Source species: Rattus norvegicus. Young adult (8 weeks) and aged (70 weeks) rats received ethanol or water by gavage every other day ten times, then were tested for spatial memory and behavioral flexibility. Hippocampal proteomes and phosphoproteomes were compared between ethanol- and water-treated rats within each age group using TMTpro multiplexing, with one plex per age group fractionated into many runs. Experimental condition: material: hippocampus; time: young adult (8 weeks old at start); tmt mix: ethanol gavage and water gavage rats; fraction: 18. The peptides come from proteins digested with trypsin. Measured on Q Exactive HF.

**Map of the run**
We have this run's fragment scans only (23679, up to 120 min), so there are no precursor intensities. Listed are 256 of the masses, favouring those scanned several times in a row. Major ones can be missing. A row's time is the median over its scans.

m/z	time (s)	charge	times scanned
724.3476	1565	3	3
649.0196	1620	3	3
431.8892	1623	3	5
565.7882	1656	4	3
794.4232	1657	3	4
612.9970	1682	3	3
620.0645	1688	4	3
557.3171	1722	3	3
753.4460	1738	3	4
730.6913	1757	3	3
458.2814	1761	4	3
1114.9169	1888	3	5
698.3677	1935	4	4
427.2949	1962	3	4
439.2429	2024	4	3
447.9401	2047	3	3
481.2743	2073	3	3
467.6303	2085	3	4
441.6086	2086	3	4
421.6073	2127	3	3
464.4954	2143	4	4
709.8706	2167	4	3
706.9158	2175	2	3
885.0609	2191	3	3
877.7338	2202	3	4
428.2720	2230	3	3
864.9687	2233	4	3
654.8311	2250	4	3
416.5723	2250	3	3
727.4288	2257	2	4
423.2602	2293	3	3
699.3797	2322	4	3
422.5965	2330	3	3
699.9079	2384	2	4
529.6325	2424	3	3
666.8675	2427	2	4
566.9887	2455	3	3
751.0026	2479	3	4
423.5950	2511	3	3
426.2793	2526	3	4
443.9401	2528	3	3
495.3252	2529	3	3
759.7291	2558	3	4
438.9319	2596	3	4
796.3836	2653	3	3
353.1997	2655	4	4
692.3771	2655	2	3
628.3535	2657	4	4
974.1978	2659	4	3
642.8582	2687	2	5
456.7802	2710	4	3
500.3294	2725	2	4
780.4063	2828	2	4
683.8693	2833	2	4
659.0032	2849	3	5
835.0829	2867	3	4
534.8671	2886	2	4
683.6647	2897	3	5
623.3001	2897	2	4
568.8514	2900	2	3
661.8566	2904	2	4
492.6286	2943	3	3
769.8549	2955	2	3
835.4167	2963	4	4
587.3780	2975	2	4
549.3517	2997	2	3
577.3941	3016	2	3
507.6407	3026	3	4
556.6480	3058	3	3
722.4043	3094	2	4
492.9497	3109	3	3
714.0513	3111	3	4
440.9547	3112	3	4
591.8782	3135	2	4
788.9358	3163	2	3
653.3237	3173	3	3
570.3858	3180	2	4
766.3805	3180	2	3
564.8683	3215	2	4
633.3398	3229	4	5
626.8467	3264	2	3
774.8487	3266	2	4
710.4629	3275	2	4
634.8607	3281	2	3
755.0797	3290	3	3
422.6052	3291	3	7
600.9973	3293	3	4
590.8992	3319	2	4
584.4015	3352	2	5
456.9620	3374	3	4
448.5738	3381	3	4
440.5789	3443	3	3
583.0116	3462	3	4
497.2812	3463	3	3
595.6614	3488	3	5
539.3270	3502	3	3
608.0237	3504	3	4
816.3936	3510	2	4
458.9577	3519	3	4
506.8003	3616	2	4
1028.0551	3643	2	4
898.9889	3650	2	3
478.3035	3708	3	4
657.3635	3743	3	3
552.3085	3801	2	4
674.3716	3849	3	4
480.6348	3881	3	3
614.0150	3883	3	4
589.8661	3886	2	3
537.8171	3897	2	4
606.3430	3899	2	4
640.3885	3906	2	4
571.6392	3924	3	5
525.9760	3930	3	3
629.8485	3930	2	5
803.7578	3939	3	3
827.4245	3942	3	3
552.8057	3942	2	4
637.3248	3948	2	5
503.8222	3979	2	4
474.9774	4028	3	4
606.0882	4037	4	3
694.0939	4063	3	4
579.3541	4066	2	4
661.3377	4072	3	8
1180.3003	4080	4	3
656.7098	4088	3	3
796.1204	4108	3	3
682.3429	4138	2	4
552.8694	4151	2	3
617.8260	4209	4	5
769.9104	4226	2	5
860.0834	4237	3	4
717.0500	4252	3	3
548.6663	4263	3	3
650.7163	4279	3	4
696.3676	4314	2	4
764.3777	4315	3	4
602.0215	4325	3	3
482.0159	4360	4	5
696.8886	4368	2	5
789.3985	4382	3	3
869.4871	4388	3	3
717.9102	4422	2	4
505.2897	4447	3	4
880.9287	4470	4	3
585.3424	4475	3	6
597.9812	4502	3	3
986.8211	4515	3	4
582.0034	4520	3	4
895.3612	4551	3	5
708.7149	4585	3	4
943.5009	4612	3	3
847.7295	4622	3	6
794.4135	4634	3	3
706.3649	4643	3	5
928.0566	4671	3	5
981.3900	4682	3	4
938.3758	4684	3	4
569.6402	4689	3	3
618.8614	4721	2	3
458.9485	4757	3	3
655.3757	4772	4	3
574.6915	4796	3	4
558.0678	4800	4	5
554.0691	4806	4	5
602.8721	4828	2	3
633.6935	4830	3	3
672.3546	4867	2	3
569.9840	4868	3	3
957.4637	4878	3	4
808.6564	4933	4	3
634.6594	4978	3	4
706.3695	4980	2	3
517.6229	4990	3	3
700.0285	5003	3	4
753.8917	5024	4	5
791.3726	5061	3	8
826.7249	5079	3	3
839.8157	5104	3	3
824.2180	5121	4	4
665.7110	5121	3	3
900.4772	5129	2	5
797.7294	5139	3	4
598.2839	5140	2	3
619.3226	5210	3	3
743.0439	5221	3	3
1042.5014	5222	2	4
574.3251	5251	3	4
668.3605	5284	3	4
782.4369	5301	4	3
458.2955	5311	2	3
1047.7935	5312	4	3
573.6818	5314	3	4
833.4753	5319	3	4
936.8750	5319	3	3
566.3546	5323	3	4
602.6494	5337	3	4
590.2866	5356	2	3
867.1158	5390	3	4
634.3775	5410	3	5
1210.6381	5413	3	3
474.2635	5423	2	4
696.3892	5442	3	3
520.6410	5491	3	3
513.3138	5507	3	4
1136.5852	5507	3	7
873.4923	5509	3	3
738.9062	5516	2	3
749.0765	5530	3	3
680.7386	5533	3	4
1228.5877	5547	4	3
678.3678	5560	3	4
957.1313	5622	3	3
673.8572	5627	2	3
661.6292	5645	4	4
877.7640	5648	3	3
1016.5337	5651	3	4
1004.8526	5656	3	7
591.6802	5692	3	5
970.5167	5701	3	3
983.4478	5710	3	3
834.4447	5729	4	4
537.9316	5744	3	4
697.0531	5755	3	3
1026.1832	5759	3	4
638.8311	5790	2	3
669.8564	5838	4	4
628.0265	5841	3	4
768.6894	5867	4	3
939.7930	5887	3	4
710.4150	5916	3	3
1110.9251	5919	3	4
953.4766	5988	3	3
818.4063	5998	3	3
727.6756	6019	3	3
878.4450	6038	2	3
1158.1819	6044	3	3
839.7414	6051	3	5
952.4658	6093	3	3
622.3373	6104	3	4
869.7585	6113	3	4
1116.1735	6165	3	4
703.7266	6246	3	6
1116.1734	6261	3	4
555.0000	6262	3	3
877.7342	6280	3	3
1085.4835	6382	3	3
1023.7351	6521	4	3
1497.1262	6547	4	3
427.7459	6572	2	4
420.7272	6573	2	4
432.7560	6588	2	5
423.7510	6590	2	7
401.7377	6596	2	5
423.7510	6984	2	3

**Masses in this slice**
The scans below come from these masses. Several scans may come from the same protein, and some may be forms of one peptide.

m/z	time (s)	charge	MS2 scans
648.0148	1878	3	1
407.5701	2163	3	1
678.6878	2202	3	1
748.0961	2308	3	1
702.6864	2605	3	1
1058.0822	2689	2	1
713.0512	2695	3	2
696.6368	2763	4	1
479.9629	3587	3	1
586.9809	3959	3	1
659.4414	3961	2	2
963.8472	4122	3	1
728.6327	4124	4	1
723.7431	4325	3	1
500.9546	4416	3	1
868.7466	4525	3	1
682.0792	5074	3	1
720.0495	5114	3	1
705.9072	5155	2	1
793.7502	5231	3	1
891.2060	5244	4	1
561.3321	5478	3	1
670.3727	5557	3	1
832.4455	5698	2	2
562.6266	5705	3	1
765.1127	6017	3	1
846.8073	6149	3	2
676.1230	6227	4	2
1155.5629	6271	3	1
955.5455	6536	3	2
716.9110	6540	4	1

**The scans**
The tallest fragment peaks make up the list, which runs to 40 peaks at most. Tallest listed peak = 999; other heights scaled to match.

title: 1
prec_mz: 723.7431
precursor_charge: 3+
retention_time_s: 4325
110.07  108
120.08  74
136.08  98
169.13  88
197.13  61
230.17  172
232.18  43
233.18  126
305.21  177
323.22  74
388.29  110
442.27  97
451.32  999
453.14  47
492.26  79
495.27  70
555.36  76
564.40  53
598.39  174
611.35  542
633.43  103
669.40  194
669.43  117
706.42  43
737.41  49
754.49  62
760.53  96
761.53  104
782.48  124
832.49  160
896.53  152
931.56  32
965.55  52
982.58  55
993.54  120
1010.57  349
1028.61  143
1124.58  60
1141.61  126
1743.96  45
Peak identities:
m/z 451.32: y1
m/z 1010.57: b6
m/z 669.40: b3
m/z 305.21: tag ion
m/z 598.39: y2
m/z 832.49: y4
m/z 896.53: b5
m/z 1028.61: y6
m/z 1141.61: b7
m/z 782.48: b4
m/z 993.54: b6-NH3
m/z 669.43: y3
m/z 110.07: imm(H)
m/z 136.08: imm(Y)
m/z 442.27: b1
m/z 169.13: internal PV-CO
m/z 555.36: b2
m/z 120.08: imm(F)
m/z 754.49: a4
m/z 197.13: internal PV
m/z 1124.58: b7-NH3
m/z 982.58: a6
m/z 931.56: y5
Call: (tmtpro)-HLNINNMPVYAFK(tmtpro), probability 99%
Protein: Leucine rich repeat and Ig domain containing 2 (Lingo2, M0R752)

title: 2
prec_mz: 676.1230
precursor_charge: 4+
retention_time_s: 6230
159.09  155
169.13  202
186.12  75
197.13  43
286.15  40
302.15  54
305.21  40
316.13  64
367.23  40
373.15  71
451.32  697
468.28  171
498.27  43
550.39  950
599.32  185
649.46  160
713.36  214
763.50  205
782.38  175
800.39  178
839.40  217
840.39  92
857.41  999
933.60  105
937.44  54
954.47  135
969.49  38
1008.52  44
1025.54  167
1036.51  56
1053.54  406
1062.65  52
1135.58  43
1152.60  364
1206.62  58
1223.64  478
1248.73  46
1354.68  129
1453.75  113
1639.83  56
Peak identities:
m/z 857.41: b5
m/z 550.39: y2
m/z 451.32: y1
m/z 1223.64: b9
m/z 1053.54: b7
m/z 1152.60: b8
m/z 839.40: b5-H2O
m/z 713.36: b3
m/z 763.50: y4
m/z 169.13: internal PV-CO
m/z 599.32: b2
m/z 800.39: b4
m/z 782.38: b4-H2O
m/z 468.28: b1
m/z 1025.54: a7
m/z 649.46: y3
m/z 159.09: imm(W)
m/z 954.47: b6
m/z 1354.68: b10
m/z 1453.75: b11
m/z 933.60: y6
m/z 840.39: b5-NH3
m/z 373.15: internal WEG
m/z 316.13: internal WE
m/z 1206.62: b9-NH3
m/z 1639.83: b12
m/z 1036.51: b7-NH3
m/z 937.44: b6-NH3
m/z 302.15: internal VAM
m/z 1062.65: y7
m/z 1248.73: y8
m/z 498.27: internal PVVAM
m/z 197.13: internal PV
m/z 1135.58: b8-NH3
m/z 305.21: tag ion
m/z 286.15: internal VW
m/z 367.23: internal PVVA
Call: (tmtpro)-YMNSGPVVAMVWEGLNVVK(tmtpro), probability 99%
Protein: Nucleoside diphosphate kinase B (Nme2, P19804)

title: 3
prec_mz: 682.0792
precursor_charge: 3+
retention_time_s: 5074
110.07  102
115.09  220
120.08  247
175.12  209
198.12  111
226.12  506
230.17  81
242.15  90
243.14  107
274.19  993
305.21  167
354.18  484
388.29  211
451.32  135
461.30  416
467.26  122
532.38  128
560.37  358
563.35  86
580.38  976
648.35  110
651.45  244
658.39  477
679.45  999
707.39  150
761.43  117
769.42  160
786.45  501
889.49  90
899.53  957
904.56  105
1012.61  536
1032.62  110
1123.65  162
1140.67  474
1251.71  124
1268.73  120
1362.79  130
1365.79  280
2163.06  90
Peak identities:
m/z 679.45: b3
m/z 274.19: y2
m/z 580.38: b2
m/z 899.53: y8
m/z 1012.61: y9
m/z 226.12: internal PQ
m/z 786.45: y7
m/z 354.18: internal PQQ
m/z 658.39: y6
m/z 1140.67: y10
m/z 1365.79: y12
m/z 120.08: imm(F)
m/z 651.45: a3
m/z 175.12: y1
m/z 305.21: tag ion
m/z 1123.65: y10-NH3
m/z 769.42: y7-NH3
m/z 532.38: internal K(tmtpro)V
m/z 1251.71: y11-NH3
m/z 467.26: internal PQQI
m/z 1268.73: y11
m/z 198.12: internal PQ-CO
m/z 1032.62: b6
m/z 904.56: b5
m/z 242.15: internal QI
m/z 563.35: b2-NH3
Call: FK(tmtpro)VPQQILQGLVDVR, probability 99%
Protein: Monoacylglycerol lipase ABHD6 (Abhd6, Q5XI64)

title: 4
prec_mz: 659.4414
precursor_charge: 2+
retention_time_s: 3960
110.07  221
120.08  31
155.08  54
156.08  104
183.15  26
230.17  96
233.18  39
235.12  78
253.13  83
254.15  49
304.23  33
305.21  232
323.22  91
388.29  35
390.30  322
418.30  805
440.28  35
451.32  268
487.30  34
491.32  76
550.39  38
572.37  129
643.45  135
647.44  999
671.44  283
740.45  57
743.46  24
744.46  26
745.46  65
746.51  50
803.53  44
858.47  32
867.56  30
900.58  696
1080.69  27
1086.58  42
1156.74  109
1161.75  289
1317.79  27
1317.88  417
Peak identities:
m/z 647.44: y3
m/z 418.30: b1
m/z 900.58: y6
m/z 1317.88: parent
m/z 390.30: a1
m/z 671.44: b4
m/z 451.32: y1
m/z 305.21: tag ion
m/z 643.45: a4
m/z 572.37: b3
m/z 155.08: internal PG
m/z 746.51: y4
m/z 254.15: internal PGV
m/z 803.53: y5
m/z 550.39: y2
m/z 867.56: b6
Call: (tmtpro)-LPGVPVK(tmtpro), probability 99%
Protein: Polyribonucleotide nucleotidyltransferase 1, mitochondrial (Pnpt1, G3V6G7)

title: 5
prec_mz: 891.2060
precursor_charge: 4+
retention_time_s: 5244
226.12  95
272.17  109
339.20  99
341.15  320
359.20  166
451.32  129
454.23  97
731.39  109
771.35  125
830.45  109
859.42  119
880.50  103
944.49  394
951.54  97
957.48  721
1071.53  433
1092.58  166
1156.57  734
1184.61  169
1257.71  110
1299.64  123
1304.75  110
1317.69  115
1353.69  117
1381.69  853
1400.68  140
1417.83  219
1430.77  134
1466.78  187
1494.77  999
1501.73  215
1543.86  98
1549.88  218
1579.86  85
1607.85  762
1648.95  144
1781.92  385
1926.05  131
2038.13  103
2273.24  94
Peak identities:
m/z 1494.77: b10
m/z 1381.69: b9
m/z 1607.85: b11
m/z 1156.57: b7
m/z 957.48: y8
m/z 1071.53: y9
m/z 944.49: b5
m/z 341.15: internal DPQ
m/z 1501.73: y13
m/z 1466.78: a10
m/z 1184.61: y10
m/z 359.20: y3
m/z 1092.58: b7-CH4SO
m/z 1400.68: y12
m/z 1430.77: b10-CH4SO
m/z 1299.64: y11
m/z 1353.69: a9
m/z 1317.69: b9-CH4SO
m/z 830.45: b4
m/z 731.39: y6
m/z 272.17: y2
m/z 880.50: b5-CH4SO
m/z 339.20: internal PQL
m/z 1543.86: b11-CH4SO
m/z 454.23: internal DPQL
m/z 226.12: internal PQ
m/z 1579.86: a11
Call: (tmtpro)-M(ox)QHLNPDPQLIPDQITTDINPEC(cam)LVSPR, probability 99%
Protein: FERM domain containing kindlin 2 (Fermt2, A0A8I6G699)

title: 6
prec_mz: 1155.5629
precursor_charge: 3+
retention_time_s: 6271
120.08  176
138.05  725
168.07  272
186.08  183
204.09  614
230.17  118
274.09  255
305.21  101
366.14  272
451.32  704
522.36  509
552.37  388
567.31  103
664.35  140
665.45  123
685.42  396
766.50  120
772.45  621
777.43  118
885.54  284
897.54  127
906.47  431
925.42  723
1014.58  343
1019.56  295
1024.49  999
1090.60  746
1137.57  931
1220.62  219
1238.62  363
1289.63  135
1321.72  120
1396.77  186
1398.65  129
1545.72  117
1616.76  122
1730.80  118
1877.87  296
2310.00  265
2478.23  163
Peak identities:
m/z 1024.49: b6
m/z 1137.57: b7
m/z 925.42: b5
m/z 451.32: y1
m/z 772.45: y4
m/z 522.36: y2
m/z 685.42: y3
m/z 1238.62: b8
m/z 1014.58: y6
m/z 1877.87: b13
m/z 885.54: y5
m/z 1220.62: b8-H2O
m/z 120.08: imm(F)
m/z 1398.65: b9
m/z 1616.76: b11
m/z 1730.80: b12
m/z 1545.72: b10
m/z 567.31: b2
m/z 305.21: tag ion
Call: (tmtpro)-FDENDVITC(cam)FANFETDEVELSYAK(tmtpro), probability 99%
Protein: Heterogeneous nuclear ribonucleoprotein U (Hnrnpu, Q6IMY8)

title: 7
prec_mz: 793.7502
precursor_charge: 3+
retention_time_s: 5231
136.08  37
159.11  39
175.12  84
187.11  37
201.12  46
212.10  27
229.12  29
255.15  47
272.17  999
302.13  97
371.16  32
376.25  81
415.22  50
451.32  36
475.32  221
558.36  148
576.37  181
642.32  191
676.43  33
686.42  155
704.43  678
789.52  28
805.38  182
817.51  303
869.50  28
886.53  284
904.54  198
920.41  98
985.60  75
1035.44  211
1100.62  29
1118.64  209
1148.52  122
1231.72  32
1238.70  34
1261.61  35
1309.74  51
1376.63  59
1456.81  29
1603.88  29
Peak identities:
m/z 272.17: y2
m/z 704.43: b4
m/z 817.51: b5
m/z 886.53: b6-H2O
m/z 475.32: b2
m/z 1035.44: y9
m/z 1118.64: b8
m/z 904.54: b6
m/z 642.32: y6
m/z 805.38: y7
m/z 576.37: b3
m/z 686.42: b4-H2O
m/z 558.36: b3-H2O
m/z 1148.52: y10
m/z 920.41: y8
m/z 302.13: internal SVD
m/z 175.12: y1
m/z 376.25: b1
m/z 985.60: b7-H2O
m/z 1376.63: y12
m/z 415.22: internal ISVD
m/z 255.15: y2-NH3
m/z 201.12: internal VT
m/z 159.11: internal SV-CO
m/z 136.08: imm(Y)
m/z 187.11: internal SV
m/z 1261.61: y11
m/z 676.43: a4
m/z 371.16: internal PASD
m/z 1231.72: b9
m/z 1100.62: b8-H2O
m/z 229.12: internal DL
m/z 789.52: a5
Call: (tmtpro)-AVTQISVDLIDDYPASDPR, probability 99%
Protein: Nuclear pore complex protein Nup133 (Nup133, D3Z8B2)

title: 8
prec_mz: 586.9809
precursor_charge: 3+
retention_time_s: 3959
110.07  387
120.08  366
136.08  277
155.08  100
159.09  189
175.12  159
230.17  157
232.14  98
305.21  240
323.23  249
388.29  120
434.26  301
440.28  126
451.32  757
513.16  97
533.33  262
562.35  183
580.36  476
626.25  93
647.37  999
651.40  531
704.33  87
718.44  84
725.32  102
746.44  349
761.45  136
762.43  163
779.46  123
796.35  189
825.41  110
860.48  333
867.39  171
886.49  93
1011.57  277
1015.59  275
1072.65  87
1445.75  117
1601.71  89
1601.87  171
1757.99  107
Peak identities:
m/z 451.32: y1
m/z 651.40: y3
m/z 580.36: y2
m/z 136.08: imm(Y)
m/z 305.21: tag ion
m/z 796.35: b7
m/z 562.35: y2-H2O
m/z 867.39: b8
m/z 762.43: y4-NH3
m/z 761.45: y4-H2O
m/z 779.46: y4
m/z 725.32: b6
m/z 513.16: b4
m/z 626.25: b5
Call: YSDM(ox)IVAAIQAEK(tmtpro), probability 99%
Protein: Histone H1.0 (H1-0, P43278)

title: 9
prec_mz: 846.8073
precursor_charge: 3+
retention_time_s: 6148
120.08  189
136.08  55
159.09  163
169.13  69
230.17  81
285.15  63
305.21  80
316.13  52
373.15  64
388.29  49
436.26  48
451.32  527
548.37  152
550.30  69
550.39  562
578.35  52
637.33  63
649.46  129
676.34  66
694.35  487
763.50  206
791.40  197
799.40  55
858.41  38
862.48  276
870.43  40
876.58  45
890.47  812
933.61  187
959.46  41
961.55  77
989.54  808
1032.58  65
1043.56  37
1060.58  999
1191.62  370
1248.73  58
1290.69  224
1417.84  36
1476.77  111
Against scan 2, the neutral mass is about 163.06 Da lighter. Shared peaks include that scan's y1, y2, y3, y4, y6 and y8. Moved by the same mass: scan 2's b2 to 436.26 (b1 here), b3 to 550.30 (b2 here), b4 to 637.33 (b3 here), b5 to 694.35 (b4 here), b6 to 791.40 (b5 here).
Peak identities:
m/z 1060.58: b8
m/z 890.47: b6
m/z 989.54: b7
m/z 550.39: y2
m/z 451.32: y1
m/z 694.35: b4
m/z 1191.62: b9
m/z 862.48: a6
m/z 1290.69: b10
m/z 763.50: y4
m/z 791.40: b5
m/z 933.61: y6
m/z 159.09: imm(W)
m/z 649.46: y3
m/z 1476.77: b11
m/z 305.21: tag ion
m/z 961.55: a7
m/z 550.30: b2
m/z 676.34: b4-H2O
m/z 1032.58: a8
m/z 373.15: internal WEG
m/z 637.33: b3
m/z 285.15: internal GLN
m/z 1248.73: y8
m/z 316.13: internal WE
m/z 436.26: b1
m/z 876.58: y5
m/z 1043.56: b8-NH3
Call: (tmtpro)-MNSGPVVAMVWEGLNVVK(tmtpro), probability 99%
Protein: Nucleoside diphosphate kinase B (Nme2, P19804)

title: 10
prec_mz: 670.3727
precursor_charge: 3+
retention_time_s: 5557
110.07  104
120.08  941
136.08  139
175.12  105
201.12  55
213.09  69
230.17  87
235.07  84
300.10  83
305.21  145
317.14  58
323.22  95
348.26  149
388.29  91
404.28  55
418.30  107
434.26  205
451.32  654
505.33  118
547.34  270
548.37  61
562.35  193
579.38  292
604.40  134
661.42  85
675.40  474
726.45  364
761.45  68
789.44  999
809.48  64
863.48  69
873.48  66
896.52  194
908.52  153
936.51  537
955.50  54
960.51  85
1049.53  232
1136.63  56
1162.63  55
Peak identities:
m/z 789.44: b4
m/z 120.08: imm(F)
m/z 451.32: y1
m/z 936.51: b5
m/z 675.40: b3
m/z 726.45: y3
m/z 579.38: y2
m/z 547.34: b2
m/z 434.26: b1
m/z 896.52: y5-CH4SO
m/z 562.35: y2-NH3
m/z 908.52: a5
m/z 305.21: tag ion
m/z 960.51: y5
m/z 235.07: internal SM(ox)
m/z 761.45: a4
m/z 873.48: y4
m/z 809.48: y4-CH4SO
m/z 1136.63: b7
m/z 201.12: internal LS
Call: (tmtpro)-ELQNFLSM(ox)FQK(tmtpro), probability 99%
Protein: WASH complex subunit 5 (Washc5, A0A8I6AFP0)

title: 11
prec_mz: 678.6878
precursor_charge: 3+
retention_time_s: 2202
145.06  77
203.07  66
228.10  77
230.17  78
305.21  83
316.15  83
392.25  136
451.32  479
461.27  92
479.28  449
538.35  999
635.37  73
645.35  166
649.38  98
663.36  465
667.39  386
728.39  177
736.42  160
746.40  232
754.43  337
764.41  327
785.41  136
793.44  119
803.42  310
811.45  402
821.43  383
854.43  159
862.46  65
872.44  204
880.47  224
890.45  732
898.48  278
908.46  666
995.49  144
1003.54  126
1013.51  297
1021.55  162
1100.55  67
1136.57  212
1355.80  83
Peak identities:
m/z 538.35: y2
m/z 890.45: b7-H2O
m/z 908.46: b7
m/z 451.32: y1
m/z 663.36: b4
m/z 479.28: b2
m/z 811.45: y5
m/z 667.39: y3
m/z 821.43: b6
m/z 754.43: y4
m/z 764.41: b5
m/z 803.42: b6-H2O
m/z 1013.51: y7
m/z 898.48: y6
m/z 746.40: b5-H2O
m/z 880.47: y6-H2O
m/z 1136.57: b9
m/z 645.35: b4-H2O
m/z 1021.55: b8
m/z 736.42: y4-H2O
m/z 995.49: y7-H2O
m/z 392.25: b1
m/z 1003.54: b8-H2O
m/z 793.44: y5-H2O
m/z 649.38: y3-H2O
m/z 461.27: b2-H2O
m/z 305.21: tag ion
m/z 316.15: internal SLD
m/z 145.06: internal GS
m/z 635.37: a4
m/z 203.07: internal DS
Call: (tmtpro)-SSPSTGSLDSGSESK(tmtpro), probability 99%
Protein: Arf-GAP with coiled-coil, ANK repeat and PH domain-containing protein 2 (Acap2, Q5FVC7)

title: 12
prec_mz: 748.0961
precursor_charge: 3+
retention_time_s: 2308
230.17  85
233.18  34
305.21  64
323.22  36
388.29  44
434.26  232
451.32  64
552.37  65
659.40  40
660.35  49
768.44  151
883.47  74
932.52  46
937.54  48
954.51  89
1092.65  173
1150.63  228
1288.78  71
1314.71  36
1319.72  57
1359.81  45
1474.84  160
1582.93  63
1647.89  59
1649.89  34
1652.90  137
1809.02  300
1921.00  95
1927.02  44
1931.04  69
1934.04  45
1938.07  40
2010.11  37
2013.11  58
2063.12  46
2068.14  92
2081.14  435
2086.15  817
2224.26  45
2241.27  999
Peak identities:
m/z 1809.02: y11
m/z 434.26: b1
m/z 1150.63: y8
m/z 1092.65: b4
m/z 1474.84: b8
m/z 768.44: y4
m/z 954.51: y6
m/z 883.47: y5
m/z 1288.78: b6
m/z 552.37: y2
m/z 305.21: tag ion
m/z 451.32: y1
m/z 1582.93: y9
m/z 660.35: b3
m/z 1359.81: b7
m/z 659.40: internal PEK(tmtpro)
Call: (tmtpro)-EPEK(tmtpro)PVADSETK(tmtpro), probability 99%
Protein: Excitatory amino acid transporter 1 (Slc1a3, P24942)

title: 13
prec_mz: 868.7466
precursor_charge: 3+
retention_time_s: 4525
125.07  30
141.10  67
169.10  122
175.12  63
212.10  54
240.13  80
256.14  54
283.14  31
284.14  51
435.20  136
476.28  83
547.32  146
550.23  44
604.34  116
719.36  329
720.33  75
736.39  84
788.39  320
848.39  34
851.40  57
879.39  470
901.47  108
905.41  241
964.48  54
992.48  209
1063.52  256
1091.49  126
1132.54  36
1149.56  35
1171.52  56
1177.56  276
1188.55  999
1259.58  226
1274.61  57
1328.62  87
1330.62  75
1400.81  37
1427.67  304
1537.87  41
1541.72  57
Peak identities:
m/z 1188.55: y10
m/z 879.39: b6
m/z 719.36: b5
m/z 1427.67: y13
m/z 1177.56: b9
m/z 1063.52: b8
m/z 905.41: y8
m/z 1259.58: y11
m/z 992.48: b7
m/z 547.32: b3
m/z 435.20: y3
m/z 1091.49: y9
m/z 169.10: internal PA
m/z 604.34: b4
m/z 1328.62: b11-NH3
m/z 476.28: b2
m/z 240.13: internal PAA
m/z 1330.62: y12
m/z 720.33: y6
m/z 141.10: internal PA-CO
m/z 175.12: y1
m/z 1274.61: b10
m/z 1541.72: y14
m/z 851.40: a6
m/z 1171.52: y10-NH3
m/z 256.14: internal PW-CO
m/z 964.48: a7
m/z 212.10: internal NP
m/z 284.14: internal PW
m/z 550.23: y4
m/z 1149.56: a9
m/z 848.39: y7
m/z 283.14: internal ANP
Call: (tmtpro)-GNAGDC(cam)LANPAAPWGQGIDMER, probability 99%
Protein: Glutamate receptor 4 (Gria4, P19493)

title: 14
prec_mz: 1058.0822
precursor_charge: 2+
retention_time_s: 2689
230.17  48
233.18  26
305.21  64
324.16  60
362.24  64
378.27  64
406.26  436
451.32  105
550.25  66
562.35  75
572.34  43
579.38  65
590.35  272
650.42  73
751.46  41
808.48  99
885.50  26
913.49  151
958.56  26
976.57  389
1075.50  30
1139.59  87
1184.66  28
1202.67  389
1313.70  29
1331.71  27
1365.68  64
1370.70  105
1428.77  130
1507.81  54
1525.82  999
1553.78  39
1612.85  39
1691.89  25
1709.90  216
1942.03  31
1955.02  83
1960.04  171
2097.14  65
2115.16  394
Peak identities:
m/z 1525.82: y12
m/z 406.26: b1
m/z 2115.16: parent
m/z 976.57: y7
m/z 1202.67: y9
m/z 590.35: b3
m/z 1709.90: y14
m/z 913.49: b6
m/z 1428.77: y11
m/z 451.32: y1
m/z 808.48: y5
m/z 1139.59: b8
m/z 562.35: a3
m/z 650.42: y3
m/z 550.25: internal PPEPE
m/z 579.38: y2
m/z 305.21: tag ion
m/z 378.27: a1
m/z 324.16: internal PPE
m/z 1507.81: y12-H2O
m/z 572.34: b3-H2O
m/z 751.46: y4
m/z 1612.85: y13
m/z 1313.70: y10-H2O
m/z 1184.66: y9-H2O
m/z 1331.71: y10
m/z 958.56: y7-H2O
m/z 885.50: a6
m/z 1691.89: y14-H2O
Call: (tmtpro)-TPSPPEPEPAGTAQK(tmtpro), probability 99%
Protein: Breast carcinoma-amplified sequence 1 homolog (Bcas1, Q3ZB98)

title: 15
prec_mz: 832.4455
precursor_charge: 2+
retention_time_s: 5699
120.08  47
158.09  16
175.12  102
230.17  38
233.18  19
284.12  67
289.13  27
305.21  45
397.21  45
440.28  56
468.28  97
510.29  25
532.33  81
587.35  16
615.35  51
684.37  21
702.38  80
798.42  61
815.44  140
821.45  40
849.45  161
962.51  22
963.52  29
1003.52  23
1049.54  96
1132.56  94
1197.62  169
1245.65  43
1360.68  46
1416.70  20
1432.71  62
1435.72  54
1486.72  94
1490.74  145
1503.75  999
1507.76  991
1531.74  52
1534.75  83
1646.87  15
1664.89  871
Peak identities:
m/z 849.45: b4
m/z 815.44: y7
m/z 175.12: y1
m/z 468.28: b1
m/z 1049.54: y9
m/z 1132.56: b7
m/z 532.33: y4
m/z 702.38: b3
m/z 284.12: internal PGE
m/z 798.42: y7-NH3
m/z 440.28: a1
m/z 615.35: b2
m/z 120.08: imm(F)
m/z 305.21: tag ion
m/z 397.21: internal PGEL
m/z 1245.65: b8
m/z 821.45: a4
m/z 289.13: y2-NH3
m/z 510.29: internal PGELL
m/z 1003.52: b6
m/z 962.51: y8
m/z 684.37: b3-H2O
m/z 587.35: a2
m/z 158.09: y1-NH3
Call: (tmtpro)-YFSFPGELLMR, probability 99%
Protein: Excitatory amino acid transporter 1 (Slc1a3, P24942) (or a close relative)

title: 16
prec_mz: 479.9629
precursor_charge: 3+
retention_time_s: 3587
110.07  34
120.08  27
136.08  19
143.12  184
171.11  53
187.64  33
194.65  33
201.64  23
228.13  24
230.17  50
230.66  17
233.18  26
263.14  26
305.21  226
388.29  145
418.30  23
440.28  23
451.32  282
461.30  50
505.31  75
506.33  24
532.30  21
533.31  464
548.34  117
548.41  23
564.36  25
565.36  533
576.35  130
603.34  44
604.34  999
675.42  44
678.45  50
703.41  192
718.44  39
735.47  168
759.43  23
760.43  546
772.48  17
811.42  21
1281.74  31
Peak identities:
m/z 604.34: b3
m/z 760.43: b5
m/z 565.36: y2
m/z 533.31: b2
m/z 451.32: y1
m/z 305.21: tag ion
m/z 703.41: b4
m/z 143.12: internal AV-CO
m/z 735.47: y4
m/z 576.35: a3
m/z 548.34: y2-NH3
m/z 505.31: a2
m/z 171.11: internal AV
m/z 678.45: y3
m/z 675.42: a4
m/z 718.44: y4-NH3
m/z 228.13: internal LN
Call: (tmtpro)-PMAVGLNK(tmtpro), probability 99%
Protein: 60S ribosomal protein L36 (Rpl36l6, D3ZJJ6)

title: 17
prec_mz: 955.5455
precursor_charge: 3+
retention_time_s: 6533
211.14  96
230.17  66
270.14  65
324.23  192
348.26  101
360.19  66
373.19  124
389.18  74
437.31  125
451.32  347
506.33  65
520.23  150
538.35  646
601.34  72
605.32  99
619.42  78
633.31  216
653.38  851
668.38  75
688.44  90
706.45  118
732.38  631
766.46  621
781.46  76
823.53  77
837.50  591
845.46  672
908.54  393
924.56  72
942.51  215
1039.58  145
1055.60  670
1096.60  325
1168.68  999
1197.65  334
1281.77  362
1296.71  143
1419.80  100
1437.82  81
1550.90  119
Peak identities:
m/z 1168.68: b10
m/z 653.38: y3
m/z 845.46: b7
m/z 1055.60: b9
m/z 538.35: y2
m/z 732.38: b6
m/z 766.46: y4
m/z 837.50: y5
m/z 908.54: y6
m/z 1281.77: b11
m/z 451.32: y1
m/z 1197.65: y9
m/z 1096.60: y8
m/z 633.31: b5
m/z 942.51: b8
m/z 324.23: internal LPL
m/z 520.23: b4
m/z 1039.58: y7
m/z 1296.71: y10
m/z 437.31: internal LPLI
m/z 373.19: b3
m/z 1550.90: b14-H2O
m/z 605.32: a5
m/z 211.14: internal LP
m/z 1437.82: b13-H2O
m/z 781.46: b7-CH4SO
m/z 668.38: b6-CH4SO
m/z 389.18: internal LQM(ox)
m/z 360.19: internal M(ox)LV
Call: MLQM(ox)LVLPLIISSLVTGMAALDSK(tmtpro), probability 75%; alternatively M(ox)LQMLVLPLIISSLVTGMAALDSK(tmtpro), probability 20%
Protein: Excitatory amino acid transporter 1 (Slc1a3, P24942)

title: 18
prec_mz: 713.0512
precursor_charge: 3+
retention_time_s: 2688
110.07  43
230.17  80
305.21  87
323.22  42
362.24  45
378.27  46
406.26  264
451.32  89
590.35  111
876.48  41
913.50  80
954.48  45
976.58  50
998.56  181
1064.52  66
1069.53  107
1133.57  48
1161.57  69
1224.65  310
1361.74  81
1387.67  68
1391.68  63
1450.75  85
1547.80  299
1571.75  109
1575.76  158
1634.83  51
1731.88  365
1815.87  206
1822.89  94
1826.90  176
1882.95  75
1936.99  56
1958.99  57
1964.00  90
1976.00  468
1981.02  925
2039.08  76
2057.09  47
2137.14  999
Relative to scan 14, the neutral mass is about 21.98 Da heavier. Recurring here: that scan's b1, b3, b6, y1 and y7. Shifted by that mass: that scan's b8 to 1161.57, y9 to 1224.65, y11 to 1450.75, y12 to 1547.80, y13 to 1634.83.
Peak identities:
m/z 2137.14: parent
m/z 1731.88: y14
m/z 1224.65: y9
m/z 1547.80: y12
m/z 406.26: b1
m/z 590.35: b3
m/z 451.32: y1
m/z 305.21: tag ion
m/z 1450.75: y11
m/z 913.50: b6
m/z 1161.57: b8
m/z 1634.83: y13
m/z 976.58: y7
m/z 1133.57: a8
m/z 378.27: a1
Call: (tmtpro)-TPSPPEPEPAGTAQK(tmtpro) with a sodium ion in place of a proton (+21.982 Da) (unlocalised), probability 90%
Protein: Breast carcinoma-amplified sequence 1 homolog (Bcas1, Q3ZB98)

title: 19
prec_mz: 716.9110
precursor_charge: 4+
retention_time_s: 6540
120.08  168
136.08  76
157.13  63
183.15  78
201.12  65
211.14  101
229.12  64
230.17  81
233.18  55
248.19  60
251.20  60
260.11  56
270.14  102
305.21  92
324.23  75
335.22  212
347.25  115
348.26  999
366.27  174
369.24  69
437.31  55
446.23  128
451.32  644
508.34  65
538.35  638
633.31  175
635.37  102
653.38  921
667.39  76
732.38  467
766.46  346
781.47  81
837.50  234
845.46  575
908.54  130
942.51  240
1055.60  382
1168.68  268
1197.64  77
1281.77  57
Peak identities:
m/z 653.38: y3
m/z 451.32: y1
m/z 538.35: y2
m/z 845.46: b7
m/z 732.38: b6
m/z 1055.60: b9
m/z 766.46: y4
m/z 1168.68: b10
m/z 942.51: b8
m/z 837.50: y5
m/z 633.31: b5
m/z 908.54: y6
m/z 635.37: y3-H2O
m/z 211.14: internal LP
m/z 305.21: tag ion
m/z 781.47: b7-CH4SO
m/z 183.15: internal LP-CO
m/z 1197.64: y9
m/z 324.23: internal LPL
m/z 201.12: internal IS
m/z 229.12: internal LD
m/z 1281.77: b11
m/z 260.11: internal GMA
m/z 437.31: internal LPLI
Call: MLQM(ox)LVLPLIISSLVTGMAALDSK(tmtpro), probability 55%; alternatively M(ox)LQMLVLPLIISSLVTGMAALDSK(tmtpro), probability 45%
Protein: Excitatory amino acid transporter 1 (Slc1a3, P24942)

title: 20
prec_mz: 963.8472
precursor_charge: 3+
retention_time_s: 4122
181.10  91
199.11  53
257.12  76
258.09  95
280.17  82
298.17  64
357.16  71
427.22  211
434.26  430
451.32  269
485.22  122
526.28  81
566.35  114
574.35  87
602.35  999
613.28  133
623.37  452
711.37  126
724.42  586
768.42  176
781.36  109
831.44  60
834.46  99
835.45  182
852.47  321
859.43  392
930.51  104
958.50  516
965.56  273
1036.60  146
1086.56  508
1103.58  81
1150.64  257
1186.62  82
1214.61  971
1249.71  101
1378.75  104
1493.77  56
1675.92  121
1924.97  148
Peak identities:
m/z 602.35: b3
m/z 1214.61: b8
m/z 724.42: y4
m/z 958.50: b6
m/z 1086.56: b7
m/z 623.37: y3
m/z 434.26: b1
m/z 859.43: b5
m/z 852.47: y5
m/z 965.56: y6
m/z 451.32: y1
m/z 1150.64: y8
m/z 427.22: internal PTVE
m/z 835.45: y5-NH3
m/z 1924.97: b15
m/z 1036.60: y7
m/z 613.28: internal PC(cam)VQQ
m/z 485.22: internal PC(cam)VQ
m/z 1675.92: y13
m/z 566.35: y2
m/z 930.51: a6
m/z 1378.75: y10
m/z 1249.71: y9
m/z 834.46: y5-H2O
m/z 258.09: internal PC(cam)
m/z 181.10: internal PT-H2O
m/z 574.35: a3
m/z 1186.62: a8
m/z 526.28: internal PTVEV
m/z 257.12: internal QQ
m/z 357.16: internal PC(cam)V
m/z 831.44: a5
m/z 1493.77: b11-H2O
m/z 199.11: internal PT
Call: (tmtpro)-EPAPC(cam)VQQPTVEVNALQTGDK(tmtpro), probability 99%
Protein: Breast carcinoma-amplified sequence 1 homolog (Bcas1, Q3ZB98)

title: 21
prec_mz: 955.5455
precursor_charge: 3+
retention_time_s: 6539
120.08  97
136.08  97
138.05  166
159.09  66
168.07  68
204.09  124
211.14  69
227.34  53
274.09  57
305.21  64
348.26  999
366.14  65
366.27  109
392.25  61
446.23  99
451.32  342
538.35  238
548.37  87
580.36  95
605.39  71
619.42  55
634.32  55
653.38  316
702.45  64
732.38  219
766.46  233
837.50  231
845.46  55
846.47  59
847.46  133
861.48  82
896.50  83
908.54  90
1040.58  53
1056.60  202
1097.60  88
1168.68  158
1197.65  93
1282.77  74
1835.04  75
Peak identities:
m/z 451.32: y1
m/z 653.38: y3
m/z 538.35: y2
m/z 766.46: y4
m/z 837.50: y5
m/z 732.38: b6
m/z 1168.68: b10
m/z 1197.65: y9
m/z 908.54: y6
m/z 305.21: tag ion
m/z 846.47: b7 M+1
m/z 845.46: b7
Call: MLQM(ox)LVLPLIISSLVTGMAALDSK(tmtpro), probability 65%; alternatively M(ox)LQMLVLPLIISSLVTGMAALDSK(tmtpro), probability 20%
Protein: Excitatory amino acid transporter 1 (Slc1a3, P24942)

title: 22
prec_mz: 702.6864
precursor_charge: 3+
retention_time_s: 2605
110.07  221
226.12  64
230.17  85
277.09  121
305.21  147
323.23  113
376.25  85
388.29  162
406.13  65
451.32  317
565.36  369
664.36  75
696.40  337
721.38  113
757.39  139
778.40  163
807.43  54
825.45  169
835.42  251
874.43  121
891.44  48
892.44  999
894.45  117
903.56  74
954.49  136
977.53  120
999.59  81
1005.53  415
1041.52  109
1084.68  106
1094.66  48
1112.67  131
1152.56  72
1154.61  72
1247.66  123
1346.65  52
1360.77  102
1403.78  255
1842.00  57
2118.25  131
Peak identities:
m/z 892.44: b9
m/z 1005.53: b10
m/z 565.36: y2
m/z 696.40: y3
m/z 451.32: y1
m/z 835.42: b8
m/z 825.45: y4
m/z 778.40: b7
m/z 305.21: tag ion
m/z 954.49: y5
m/z 874.43: b9-H2O
m/z 277.09: internal M(ox)E
m/z 977.53: a10
m/z 721.38: b6
m/z 376.25: b1
m/z 664.36: b5
m/z 1152.56: b11
m/z 406.13: internal M(ox)EE
m/z 807.43: y4-H2O
m/z 1346.65: b13-CH4SO
Call: (tmtpro)-ASSGGGGGGLM(ox)EEMNK(tmtpro), probability 99%
Protein: Ena/VASP-like protein (Evl, O08719)

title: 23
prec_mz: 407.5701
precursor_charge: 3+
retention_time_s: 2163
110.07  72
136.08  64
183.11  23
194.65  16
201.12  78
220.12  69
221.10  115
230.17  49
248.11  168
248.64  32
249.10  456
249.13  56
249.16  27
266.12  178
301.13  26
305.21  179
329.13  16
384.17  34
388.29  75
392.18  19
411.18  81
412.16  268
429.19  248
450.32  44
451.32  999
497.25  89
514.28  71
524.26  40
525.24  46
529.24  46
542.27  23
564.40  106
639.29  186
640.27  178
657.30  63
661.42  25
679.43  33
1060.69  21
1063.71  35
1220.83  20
Peak identities:
m/z 451.32: y1
m/z 249.10: b2-NH3
m/z 412.16: b3-NH3
m/z 429.19: b3
m/z 639.29: b5-H2O
m/z 305.21: tag ion
m/z 266.12: b2
m/z 640.27: b5-NH3
m/z 248.11: b2-H2O
m/z 564.40: y2
m/z 411.18: b3-H2O
m/z 110.07: imm(H)
m/z 514.28: a4
m/z 136.08: imm(Y)
m/z 657.30: b5
m/z 525.24: b4-NH3
m/z 529.24: internal HYID
m/z 524.26: b4-H2O
m/z 679.43: y3
m/z 301.13: internal HY
m/z 661.42: y3-H2O
m/z 542.27: b4
m/z 392.18: internal YID
Call: QHYIDLK(tmtpro), probability 99%
Protein: Nucleoside diphosphate kinase B (Nme2, P19804)

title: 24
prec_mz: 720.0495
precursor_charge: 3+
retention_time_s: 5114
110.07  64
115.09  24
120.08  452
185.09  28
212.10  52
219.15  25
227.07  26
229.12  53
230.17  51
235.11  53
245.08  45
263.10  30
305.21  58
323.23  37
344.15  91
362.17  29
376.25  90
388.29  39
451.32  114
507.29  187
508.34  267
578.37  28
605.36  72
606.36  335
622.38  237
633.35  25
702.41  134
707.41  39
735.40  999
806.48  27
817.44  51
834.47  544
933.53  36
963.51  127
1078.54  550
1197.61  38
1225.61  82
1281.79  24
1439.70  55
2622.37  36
Peak identities:
m/z 735.40: b4
m/z 1078.54: b7
m/z 834.47: b5
m/z 120.08: imm(F)
m/z 606.36: b3
m/z 508.34: y2
m/z 622.38: y3
m/z 507.29: b2
m/z 702.41: y4-NH3
m/z 963.51: b6
m/z 451.32: y1
m/z 344.15: internal VED
m/z 376.25: b1
m/z 1225.61: b8
m/z 605.36: y3-NH3
m/z 305.21: tag ion
m/z 1439.70: b10
m/z 229.12: internal VE
m/z 235.11: internal DF-CO
m/z 212.10: internal PN
m/z 817.44: y5-NH3
m/z 245.08: internal ED
m/z 707.41: a4
m/z 1197.61: a8
m/z 933.53: y6
m/z 263.10: internal DF
m/z 362.17: internal DFV
m/z 578.37: a3
m/z 806.48: a5
m/z 227.07: internal ED-H2O
Call: (tmtpro)-AMVEVEDFVDPNGK(tmtpro), probability 99%
Protein: Golgi brefeldin A resistant guanine nucleotide exchange factor 1 (Gbf1, F1M8X9)

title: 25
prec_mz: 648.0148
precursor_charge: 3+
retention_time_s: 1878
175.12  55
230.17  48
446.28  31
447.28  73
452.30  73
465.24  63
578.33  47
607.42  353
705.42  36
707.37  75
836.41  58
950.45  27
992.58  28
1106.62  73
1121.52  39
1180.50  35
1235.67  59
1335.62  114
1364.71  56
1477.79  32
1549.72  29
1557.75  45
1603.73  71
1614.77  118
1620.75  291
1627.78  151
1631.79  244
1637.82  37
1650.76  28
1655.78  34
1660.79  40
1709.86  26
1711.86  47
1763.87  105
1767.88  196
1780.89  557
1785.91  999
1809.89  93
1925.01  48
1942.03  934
Peak identities:
m/z 1942.03: parent
m/z 607.42: y2
m/z 1335.62: b9
m/z 707.37: b3
m/z 1106.62: y7
m/z 465.24: b1
m/z 1235.67: y8
m/z 836.41: b4
m/z 1364.71: y9
m/z 175.12: y1
m/z 578.33: b2
m/z 1121.52: b7
m/z 705.42: y3-NH3
m/z 1477.79: y10
m/z 992.58: y6
m/z 950.45: b5
Call: (tmtpro)-C(cam)LEENNGVDK(tmtpro)R, probability 60%; alternatively (tmtpro)-C(cam)IEENNGVDK(tmtpro)R, probability 40%
Protein: Excitatory amino acid transporter 1 (Slc1a3, P24942)

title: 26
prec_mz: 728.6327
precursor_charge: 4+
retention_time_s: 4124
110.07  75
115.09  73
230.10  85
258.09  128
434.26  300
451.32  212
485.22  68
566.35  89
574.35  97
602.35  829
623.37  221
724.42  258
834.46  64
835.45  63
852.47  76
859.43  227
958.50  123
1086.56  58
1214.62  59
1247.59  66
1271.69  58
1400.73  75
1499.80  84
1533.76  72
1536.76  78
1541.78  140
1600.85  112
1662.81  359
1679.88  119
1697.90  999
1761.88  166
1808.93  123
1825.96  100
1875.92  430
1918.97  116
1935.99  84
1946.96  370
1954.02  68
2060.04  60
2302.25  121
Against scan 20, the neutral mass is about 21.98 Da heavier. The peaks in common include scan 20's b6, b7, b8, y1, y2, y3, y4 and y5. Moved by the same mass: that scan's b15 to 1946.96, y10 to 1400.73, y13 to 1697.90.
Peak identities:
m/z 1697.90: y13
m/z 602.35: b3
m/z 1875.92: b14
m/z 1946.96: b15
m/z 1662.81: b12
m/z 434.26: b1
m/z 724.42: y4
m/z 859.43: b5
m/z 623.37: y3
m/z 451.32: y1
m/z 1761.88: b13
m/z 258.09: internal PC(cam)
m/z 1808.93: y14-NH3
m/z 958.50: b6
m/z 1679.88: y13-H2O
m/z 1918.97: a15
m/z 1600.85: y12
m/z 1825.96: y14
m/z 574.35: a3
m/z 566.35: y2
m/z 230.10: internal PC(cam)-CO
m/z 1499.80: y11
m/z 1935.99: y15-H2O
m/z 852.47: y5
m/z 1400.73: y10
m/z 485.22: internal PC(cam)VQ
m/z 1954.02: y15
m/z 834.46: y5-H2O
m/z 835.45: y5-NH3
m/z 2060.04: b16
m/z 1214.62: b8
m/z 1086.56: b7
Call: (tmtpro)-EPAPC(cam)VQQPTVEVNALQTGDK(tmtpro) plus a sodium ion in place of a proton (+21.982 Da), site not determined, probability 90%
Protein: Breast carcinoma-amplified sequence 1 homolog (Bcas1, Q3ZB98)

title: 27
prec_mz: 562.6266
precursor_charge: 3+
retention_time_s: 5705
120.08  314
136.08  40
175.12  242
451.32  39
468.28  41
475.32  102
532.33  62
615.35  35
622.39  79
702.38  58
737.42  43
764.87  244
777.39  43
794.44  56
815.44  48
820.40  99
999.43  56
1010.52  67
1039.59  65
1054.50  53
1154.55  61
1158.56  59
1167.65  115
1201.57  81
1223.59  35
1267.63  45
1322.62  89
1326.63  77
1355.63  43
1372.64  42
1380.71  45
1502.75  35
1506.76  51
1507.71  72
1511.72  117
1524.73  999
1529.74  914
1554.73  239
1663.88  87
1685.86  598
Compared with scan 15, this peptide measures about 21.98 Da heavier. Recurring here: scan 15's b1, b2, b3, y1 and y4. Shifted by that mass: that scan's b7 to 1154.55, b8 to 1267.63.
Peak identities:
m/z 1685.86: parent
m/z 120.08: imm(F)
m/z 175.12: y1
m/z 820.40: y7-NH3
m/z 1201.57: y10-NH3
m/z 532.33: y4
m/z 1154.55: b7
m/z 702.38: b3
m/z 1054.50: y9-NH3
m/z 1267.63: b8
m/z 1380.71: b9
m/z 468.28: b1
m/z 136.08: imm(Y)
m/z 615.35: b2
Call: (tmtpro)-YFSFPGELLMR and a sodium ion in place of a proton (+21.982 Da), position not fixed by the fragments, probability 90%
Protein: Excitatory amino acid transporter 1 (Slc1a3, P24942) (or a close relative)

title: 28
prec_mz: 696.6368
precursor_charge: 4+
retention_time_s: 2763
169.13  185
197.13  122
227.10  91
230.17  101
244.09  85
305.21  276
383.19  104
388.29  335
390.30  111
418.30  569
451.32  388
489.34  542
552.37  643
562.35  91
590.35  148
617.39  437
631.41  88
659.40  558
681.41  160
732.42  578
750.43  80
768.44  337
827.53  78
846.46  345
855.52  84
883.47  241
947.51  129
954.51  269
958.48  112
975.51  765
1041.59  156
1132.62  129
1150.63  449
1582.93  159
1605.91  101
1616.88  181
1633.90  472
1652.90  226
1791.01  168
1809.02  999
Relative to scan 12, this peptide measures about 541.25 Da heavier. The peaks in common include that scan's y1, y2, y4, y5, y6, y8, y9 and y11. Shifted by that mass: that scan's b1 to 975.51 (b6 here), b4 to 1633.90 (b9 here).
Peak identities:
m/z 1809.02: y11
m/z 975.51: b6
m/z 552.37: y2
m/z 732.42: b4
m/z 418.30: b1
m/z 659.40: internal PEK(tmtpro)
m/z 489.34: b2
m/z 1633.90: b9
m/z 1150.63: y8
m/z 617.39: b3
m/z 451.32: y1
m/z 846.46: b5
m/z 768.44: y4
m/z 305.21: tag ion
m/z 954.51: y6
m/z 883.47: y5
m/z 169.13: internal PV-CO
m/z 1616.88: b9-NH3
m/z 1791.01: y11-H2O
m/z 681.41: y3
m/z 1582.93: y9
m/z 947.51: a6
m/z 1132.62: y8-H2O
m/z 197.13: internal PV
m/z 958.48: b6-NH3
m/z 390.30: a1
m/z 383.19: internal PVAD
m/z 1605.91: a9
m/z 227.10: internal EP
m/z 562.35: internal EK(tmtpro)
m/z 244.09: internal QD
m/z 855.52: internal PEK(tmtpro)PV
m/z 750.43: y4-H2O
Call: (tmtpro)-IAQDNEPEK(tmtpro)PVADSETK(tmtpro), probability 99%
Protein: Excitatory amino acid transporter 1 (Slc1a3, P24942)

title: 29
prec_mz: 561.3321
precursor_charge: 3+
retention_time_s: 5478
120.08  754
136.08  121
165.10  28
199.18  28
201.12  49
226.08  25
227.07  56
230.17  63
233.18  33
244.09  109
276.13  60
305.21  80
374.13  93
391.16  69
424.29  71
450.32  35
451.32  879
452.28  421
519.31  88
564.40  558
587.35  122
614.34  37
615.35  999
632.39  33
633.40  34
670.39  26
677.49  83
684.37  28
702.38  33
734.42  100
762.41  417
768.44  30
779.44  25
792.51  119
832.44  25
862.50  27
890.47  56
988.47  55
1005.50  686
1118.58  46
Peak identities:
m/z 615.35: b2
m/z 451.32: y1
m/z 120.08: imm(F)
m/z 1005.50: b5
m/z 564.40: y2
m/z 452.28: b1
m/z 762.41: b3
m/z 587.35: a2
m/z 136.08: imm(Y)
m/z 792.51: y4
m/z 244.09: internal QD
m/z 734.42: a3
m/z 677.49: y3
m/z 305.21: tag ion
m/z 424.29: a1
m/z 391.16: internal FQD
m/z 276.13: internal FQ
m/z 890.47: b4
m/z 988.47: b5-NH3
m/z 1118.58: b6
Call: (tmtpro)-FYFQDLIK(tmtpro), probability 99%
Protein: Calcium/calmodulin-dependent protein kinase kinase 2 (Camkk2, O88831)

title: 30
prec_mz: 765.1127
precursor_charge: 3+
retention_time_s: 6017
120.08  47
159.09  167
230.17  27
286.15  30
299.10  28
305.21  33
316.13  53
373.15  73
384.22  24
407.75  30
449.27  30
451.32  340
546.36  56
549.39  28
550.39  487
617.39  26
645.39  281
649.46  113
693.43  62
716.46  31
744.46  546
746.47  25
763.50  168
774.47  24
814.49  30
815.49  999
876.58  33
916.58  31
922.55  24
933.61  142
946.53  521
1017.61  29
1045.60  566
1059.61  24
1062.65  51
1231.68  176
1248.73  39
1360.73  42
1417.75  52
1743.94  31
Compared with scan 9, the neutral mass is about 245.08 Da lighter. The peaks in common include scan 9's y1, y2, y3, y4, y5, y6 and y8. Moved by the same mass: scan 9's b4 to 449.27 (b2 here), b6 to 645.39 (b4 here), b7 to 744.46 (b5 here), b8 to 815.49 (b6 here), b9 to 946.53 (b7 here).
Peak identities:
m/z 815.49: b6
m/z 1045.60: b8
m/z 744.46: b5
m/z 946.53: b7
m/z 550.39: y2
m/z 451.32: y1
m/z 645.39: b4
m/z 1231.68: b9
m/z 763.50: y4
m/z 159.09: imm(W)
m/z 933.61: y6
m/z 649.46: y3
m/z 373.15: internal WEG
m/z 316.13: internal WE
m/z 1417.75: b11
m/z 1062.65: y7
m/z 1360.73: b10
m/z 1248.73: y8
m/z 876.58: y5
m/z 305.21: tag ion
m/z 916.58: y6-NH3
m/z 716.46: a5
m/z 1743.94: b14
m/z 449.27: b2
m/z 286.15: internal VW
m/z 1017.61: a8
m/z 617.39: a4
m/z 746.47: y4-NH3
m/z 384.22: internal GLNV
Call: (tmtpro)-SGPVVAMVWEGLNVVK(tmtpro), probability 99%
Protein: Nucleoside diphosphate kinase B (Nme2, P19804) (or a close relative)

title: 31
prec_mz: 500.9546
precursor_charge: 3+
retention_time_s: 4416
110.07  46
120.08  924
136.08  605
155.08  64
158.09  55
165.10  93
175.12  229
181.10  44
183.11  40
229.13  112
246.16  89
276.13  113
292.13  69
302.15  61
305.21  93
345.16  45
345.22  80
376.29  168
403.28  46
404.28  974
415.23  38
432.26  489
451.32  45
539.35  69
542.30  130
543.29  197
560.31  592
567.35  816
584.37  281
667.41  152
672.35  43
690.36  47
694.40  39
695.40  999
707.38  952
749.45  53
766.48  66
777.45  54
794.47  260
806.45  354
Peak identities:
m/z 695.40: b3
m/z 404.28: b1
m/z 707.38: y6
m/z 120.08: imm(F)
m/z 567.35: b2
m/z 136.08: imm(Y)
m/z 560.31: y5
m/z 432.26: y4
m/z 806.45: y7
m/z 794.47: b4
m/z 175.12: y1
m/z 543.29: y5-NH3
m/z 376.29: a1
m/z 667.41: a3
m/z 542.30: y5-H2O
m/z 276.13: internal FQ
m/z 229.13: y2-NH3
m/z 305.21: tag ion
m/z 246.16: y2
m/z 345.22: y3
m/z 292.13: internal YQ
m/z 539.35: a2
m/z 766.48: a4
m/z 158.09: y1-NH3
m/z 777.45: b4-NH3
m/z 690.36: y6-NH3
m/z 415.23: y4-NH3
Call: (tmtpro)-VYQVFQSVAR, probability 99%
Protein: 2-methoxy-6-polyprenyl-1,4-benzoquinol methylase, mitochondrial (Coq5, Q4G064)

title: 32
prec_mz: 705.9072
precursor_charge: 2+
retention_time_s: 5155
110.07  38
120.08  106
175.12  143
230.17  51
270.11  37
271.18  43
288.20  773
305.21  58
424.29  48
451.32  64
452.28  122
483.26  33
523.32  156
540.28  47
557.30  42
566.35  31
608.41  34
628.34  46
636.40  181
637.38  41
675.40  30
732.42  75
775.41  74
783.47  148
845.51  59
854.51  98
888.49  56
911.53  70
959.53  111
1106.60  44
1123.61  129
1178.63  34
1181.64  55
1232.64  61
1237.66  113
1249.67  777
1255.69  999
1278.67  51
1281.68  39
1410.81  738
Peak identities:
m/z 288.20: y2
m/z 1410.81: parent
m/z 636.40: b3
m/z 523.32: b2
m/z 783.47: b4
m/z 175.12: y1
m/z 1123.61: b8
m/z 452.28: b1
m/z 959.53: y9
m/z 120.08: imm(F)
m/z 854.51: b5
m/z 775.41: y7
m/z 911.53: b6
m/z 305.21: tag ion
m/z 888.49: y8
m/z 424.29: a1
m/z 540.28: y5-NH3
m/z 628.34: y6
m/z 271.18: y2-NH3
m/z 557.30: y5
m/z 270.11: internal GPD
m/z 608.41: a3
m/z 483.26: y4-NH3
Call: (tmtpro)-FAIFAGPDLR, probability 99%
Protein: Netrin G2 (Ntng2, A0A8I5ZVI0)

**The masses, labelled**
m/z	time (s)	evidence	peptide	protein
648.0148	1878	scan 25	(tmtpro)-C(cam)LEENNGVDK(tmtpro)R (I or L uncertain)	Slc1a3
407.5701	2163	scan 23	QHYIDLK(tmtpro)	Nme2
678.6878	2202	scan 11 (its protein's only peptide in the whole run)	(tmtpro)-SSPSTGSLDSGSESK(tmtpro)	Acap2 (rests on one peptide)
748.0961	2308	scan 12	(tmtpro)-EPEK(tmtpro)PVADSETK(tmtpro)	Slc1a3
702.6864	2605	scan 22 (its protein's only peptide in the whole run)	(tmtpro)-ASSGGGGGGLM(ox)EEMNK(tmtpro)	Evl (rests on one peptide)
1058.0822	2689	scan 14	(tmtpro)-TPSPPEPEPAGTAQK(tmtpro)	Bcas1
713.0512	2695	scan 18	(tmtpro)-TPSPPEPEPAGTAQK(tmtpro) with a sodium ion in place of a proton (+21.982 Da) (unlocalised)	Bcas1
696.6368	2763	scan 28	(tmtpro)-IAQDNEPEK(tmtpro)PVADSETK(tmtpro)	Slc1a3
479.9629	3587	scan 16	(tmtpro)-PMAVGLNK(tmtpro)	Rpl36l6
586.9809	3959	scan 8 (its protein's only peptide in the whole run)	YSDM(ox)IVAAIQAEK(tmtpro)	H1-0 (rests on one peptide)
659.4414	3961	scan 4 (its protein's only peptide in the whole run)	(tmtpro)-LPGVPVK(tmtpro)	Pnpt1 (rests on one peptide)
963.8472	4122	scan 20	(tmtpro)-EPAPC(cam)VQQPTVEVNALQTGDK(tmtpro)	Bcas1
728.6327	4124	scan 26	(tmtpro)-EPAPC(cam)VQQPTVEVNALQTGDK(tmtpro) with a sodium ion in place of a proton (+21.982 Da); the site is not settled	Bcas1
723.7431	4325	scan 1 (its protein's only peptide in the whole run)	(tmtpro)-HLNINNMPVYAFK(tmtpro)	Lingo2 (rests on one peptide)
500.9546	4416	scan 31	(tmtpro)-VYQVFQSVAR	Coq5
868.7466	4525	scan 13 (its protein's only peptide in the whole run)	(tmtpro)-GNAGDC(cam)LANPAAPWGQGIDMER	Gria4 (rests on one peptide)
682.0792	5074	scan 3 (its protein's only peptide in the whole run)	FK(tmtpro)VPQQILQGLVDVR	Abhd6 (rests on one peptide)
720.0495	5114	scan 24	(tmtpro)-AMVEVEDFVDPNGK(tmtpro)	Gbf1
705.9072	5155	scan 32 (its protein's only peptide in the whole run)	(tmtpro)-FAIFAGPDLR	Ntng2 (rests on one peptide)
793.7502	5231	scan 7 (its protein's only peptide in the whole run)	(tmtpro)-AVTQISVDLIDDYPASDPR	Nup133 (rests on one peptide)
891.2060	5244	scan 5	(tmtpro)-M(ox)QHLNPDPQLIPDQITTDINPEC(cam)LVSPR	Fermt2
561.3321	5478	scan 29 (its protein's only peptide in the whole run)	(tmtpro)-FYFQDLIK(tmtpro)	Camkk2 (rests on one peptide)
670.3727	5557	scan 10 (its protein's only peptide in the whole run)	(tmtpro)-ELQNFLSM(ox)FQK(tmtpro)	Washc5 (rests on one peptide)
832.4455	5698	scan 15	(tmtpro)-YFSFPGELLMR	Slc1a3 (or a close relative)
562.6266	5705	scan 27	(tmtpro)-YFSFPGELLMR with a sodium ion in place of a proton (+21.982 Da); the site is not settled	Slc1a3 (or a close relative)
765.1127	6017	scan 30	(tmtpro)-SGPVVAMVWEGLNVVK(tmtpro)	Nme2 (or a close relative)
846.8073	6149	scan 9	(tmtpro)-MNSGPVVAMVWEGLNVVK(tmtpro)	Nme2
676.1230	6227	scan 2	(tmtpro)-YMNSGPVVAMVWEGLNVVK(tmtpro)	Nme2
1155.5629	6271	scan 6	(tmtpro)-FDENDVITC(cam)FANFETDEVELSYAK(tmtpro)	Hnrnpu
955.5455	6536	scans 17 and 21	MLQM(ox)LVLPLIISSLVTGMAALDSK(tmtpro) (site uncertain)	Slc1a3
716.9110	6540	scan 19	MLQM(ox)LVLPLIISSLVTGMAALDSK(tmtpro) (site uncertain)	Slc1a3

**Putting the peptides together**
- Scans 2, 9, 23 and 30: 4 peptides of Nucleoside diphosphate kinase B (Nme2, P19804). These scans cover residues 50-56 and 67-85 of its 152 residues. 1 of the peptides could also come from a close relative.
- Scans 12, 15, 17, 19, 21, 25, 27 and 28: 5 peptides of Excitatory amino acid transporter 1 (Slc1a3, P24942). These scans cover residues 80-114, 375-385 and 526-542 of its 543 residues. 1 of the peptides could also come from a close relative.
- Scans 14, 18, 20 and 26: 2 peptides of Breast carcinoma-amplified sequence 1 homolog (Bcas1, Q3ZB98). These scans cover residues 480-494 and 526-546 of its 589 residues.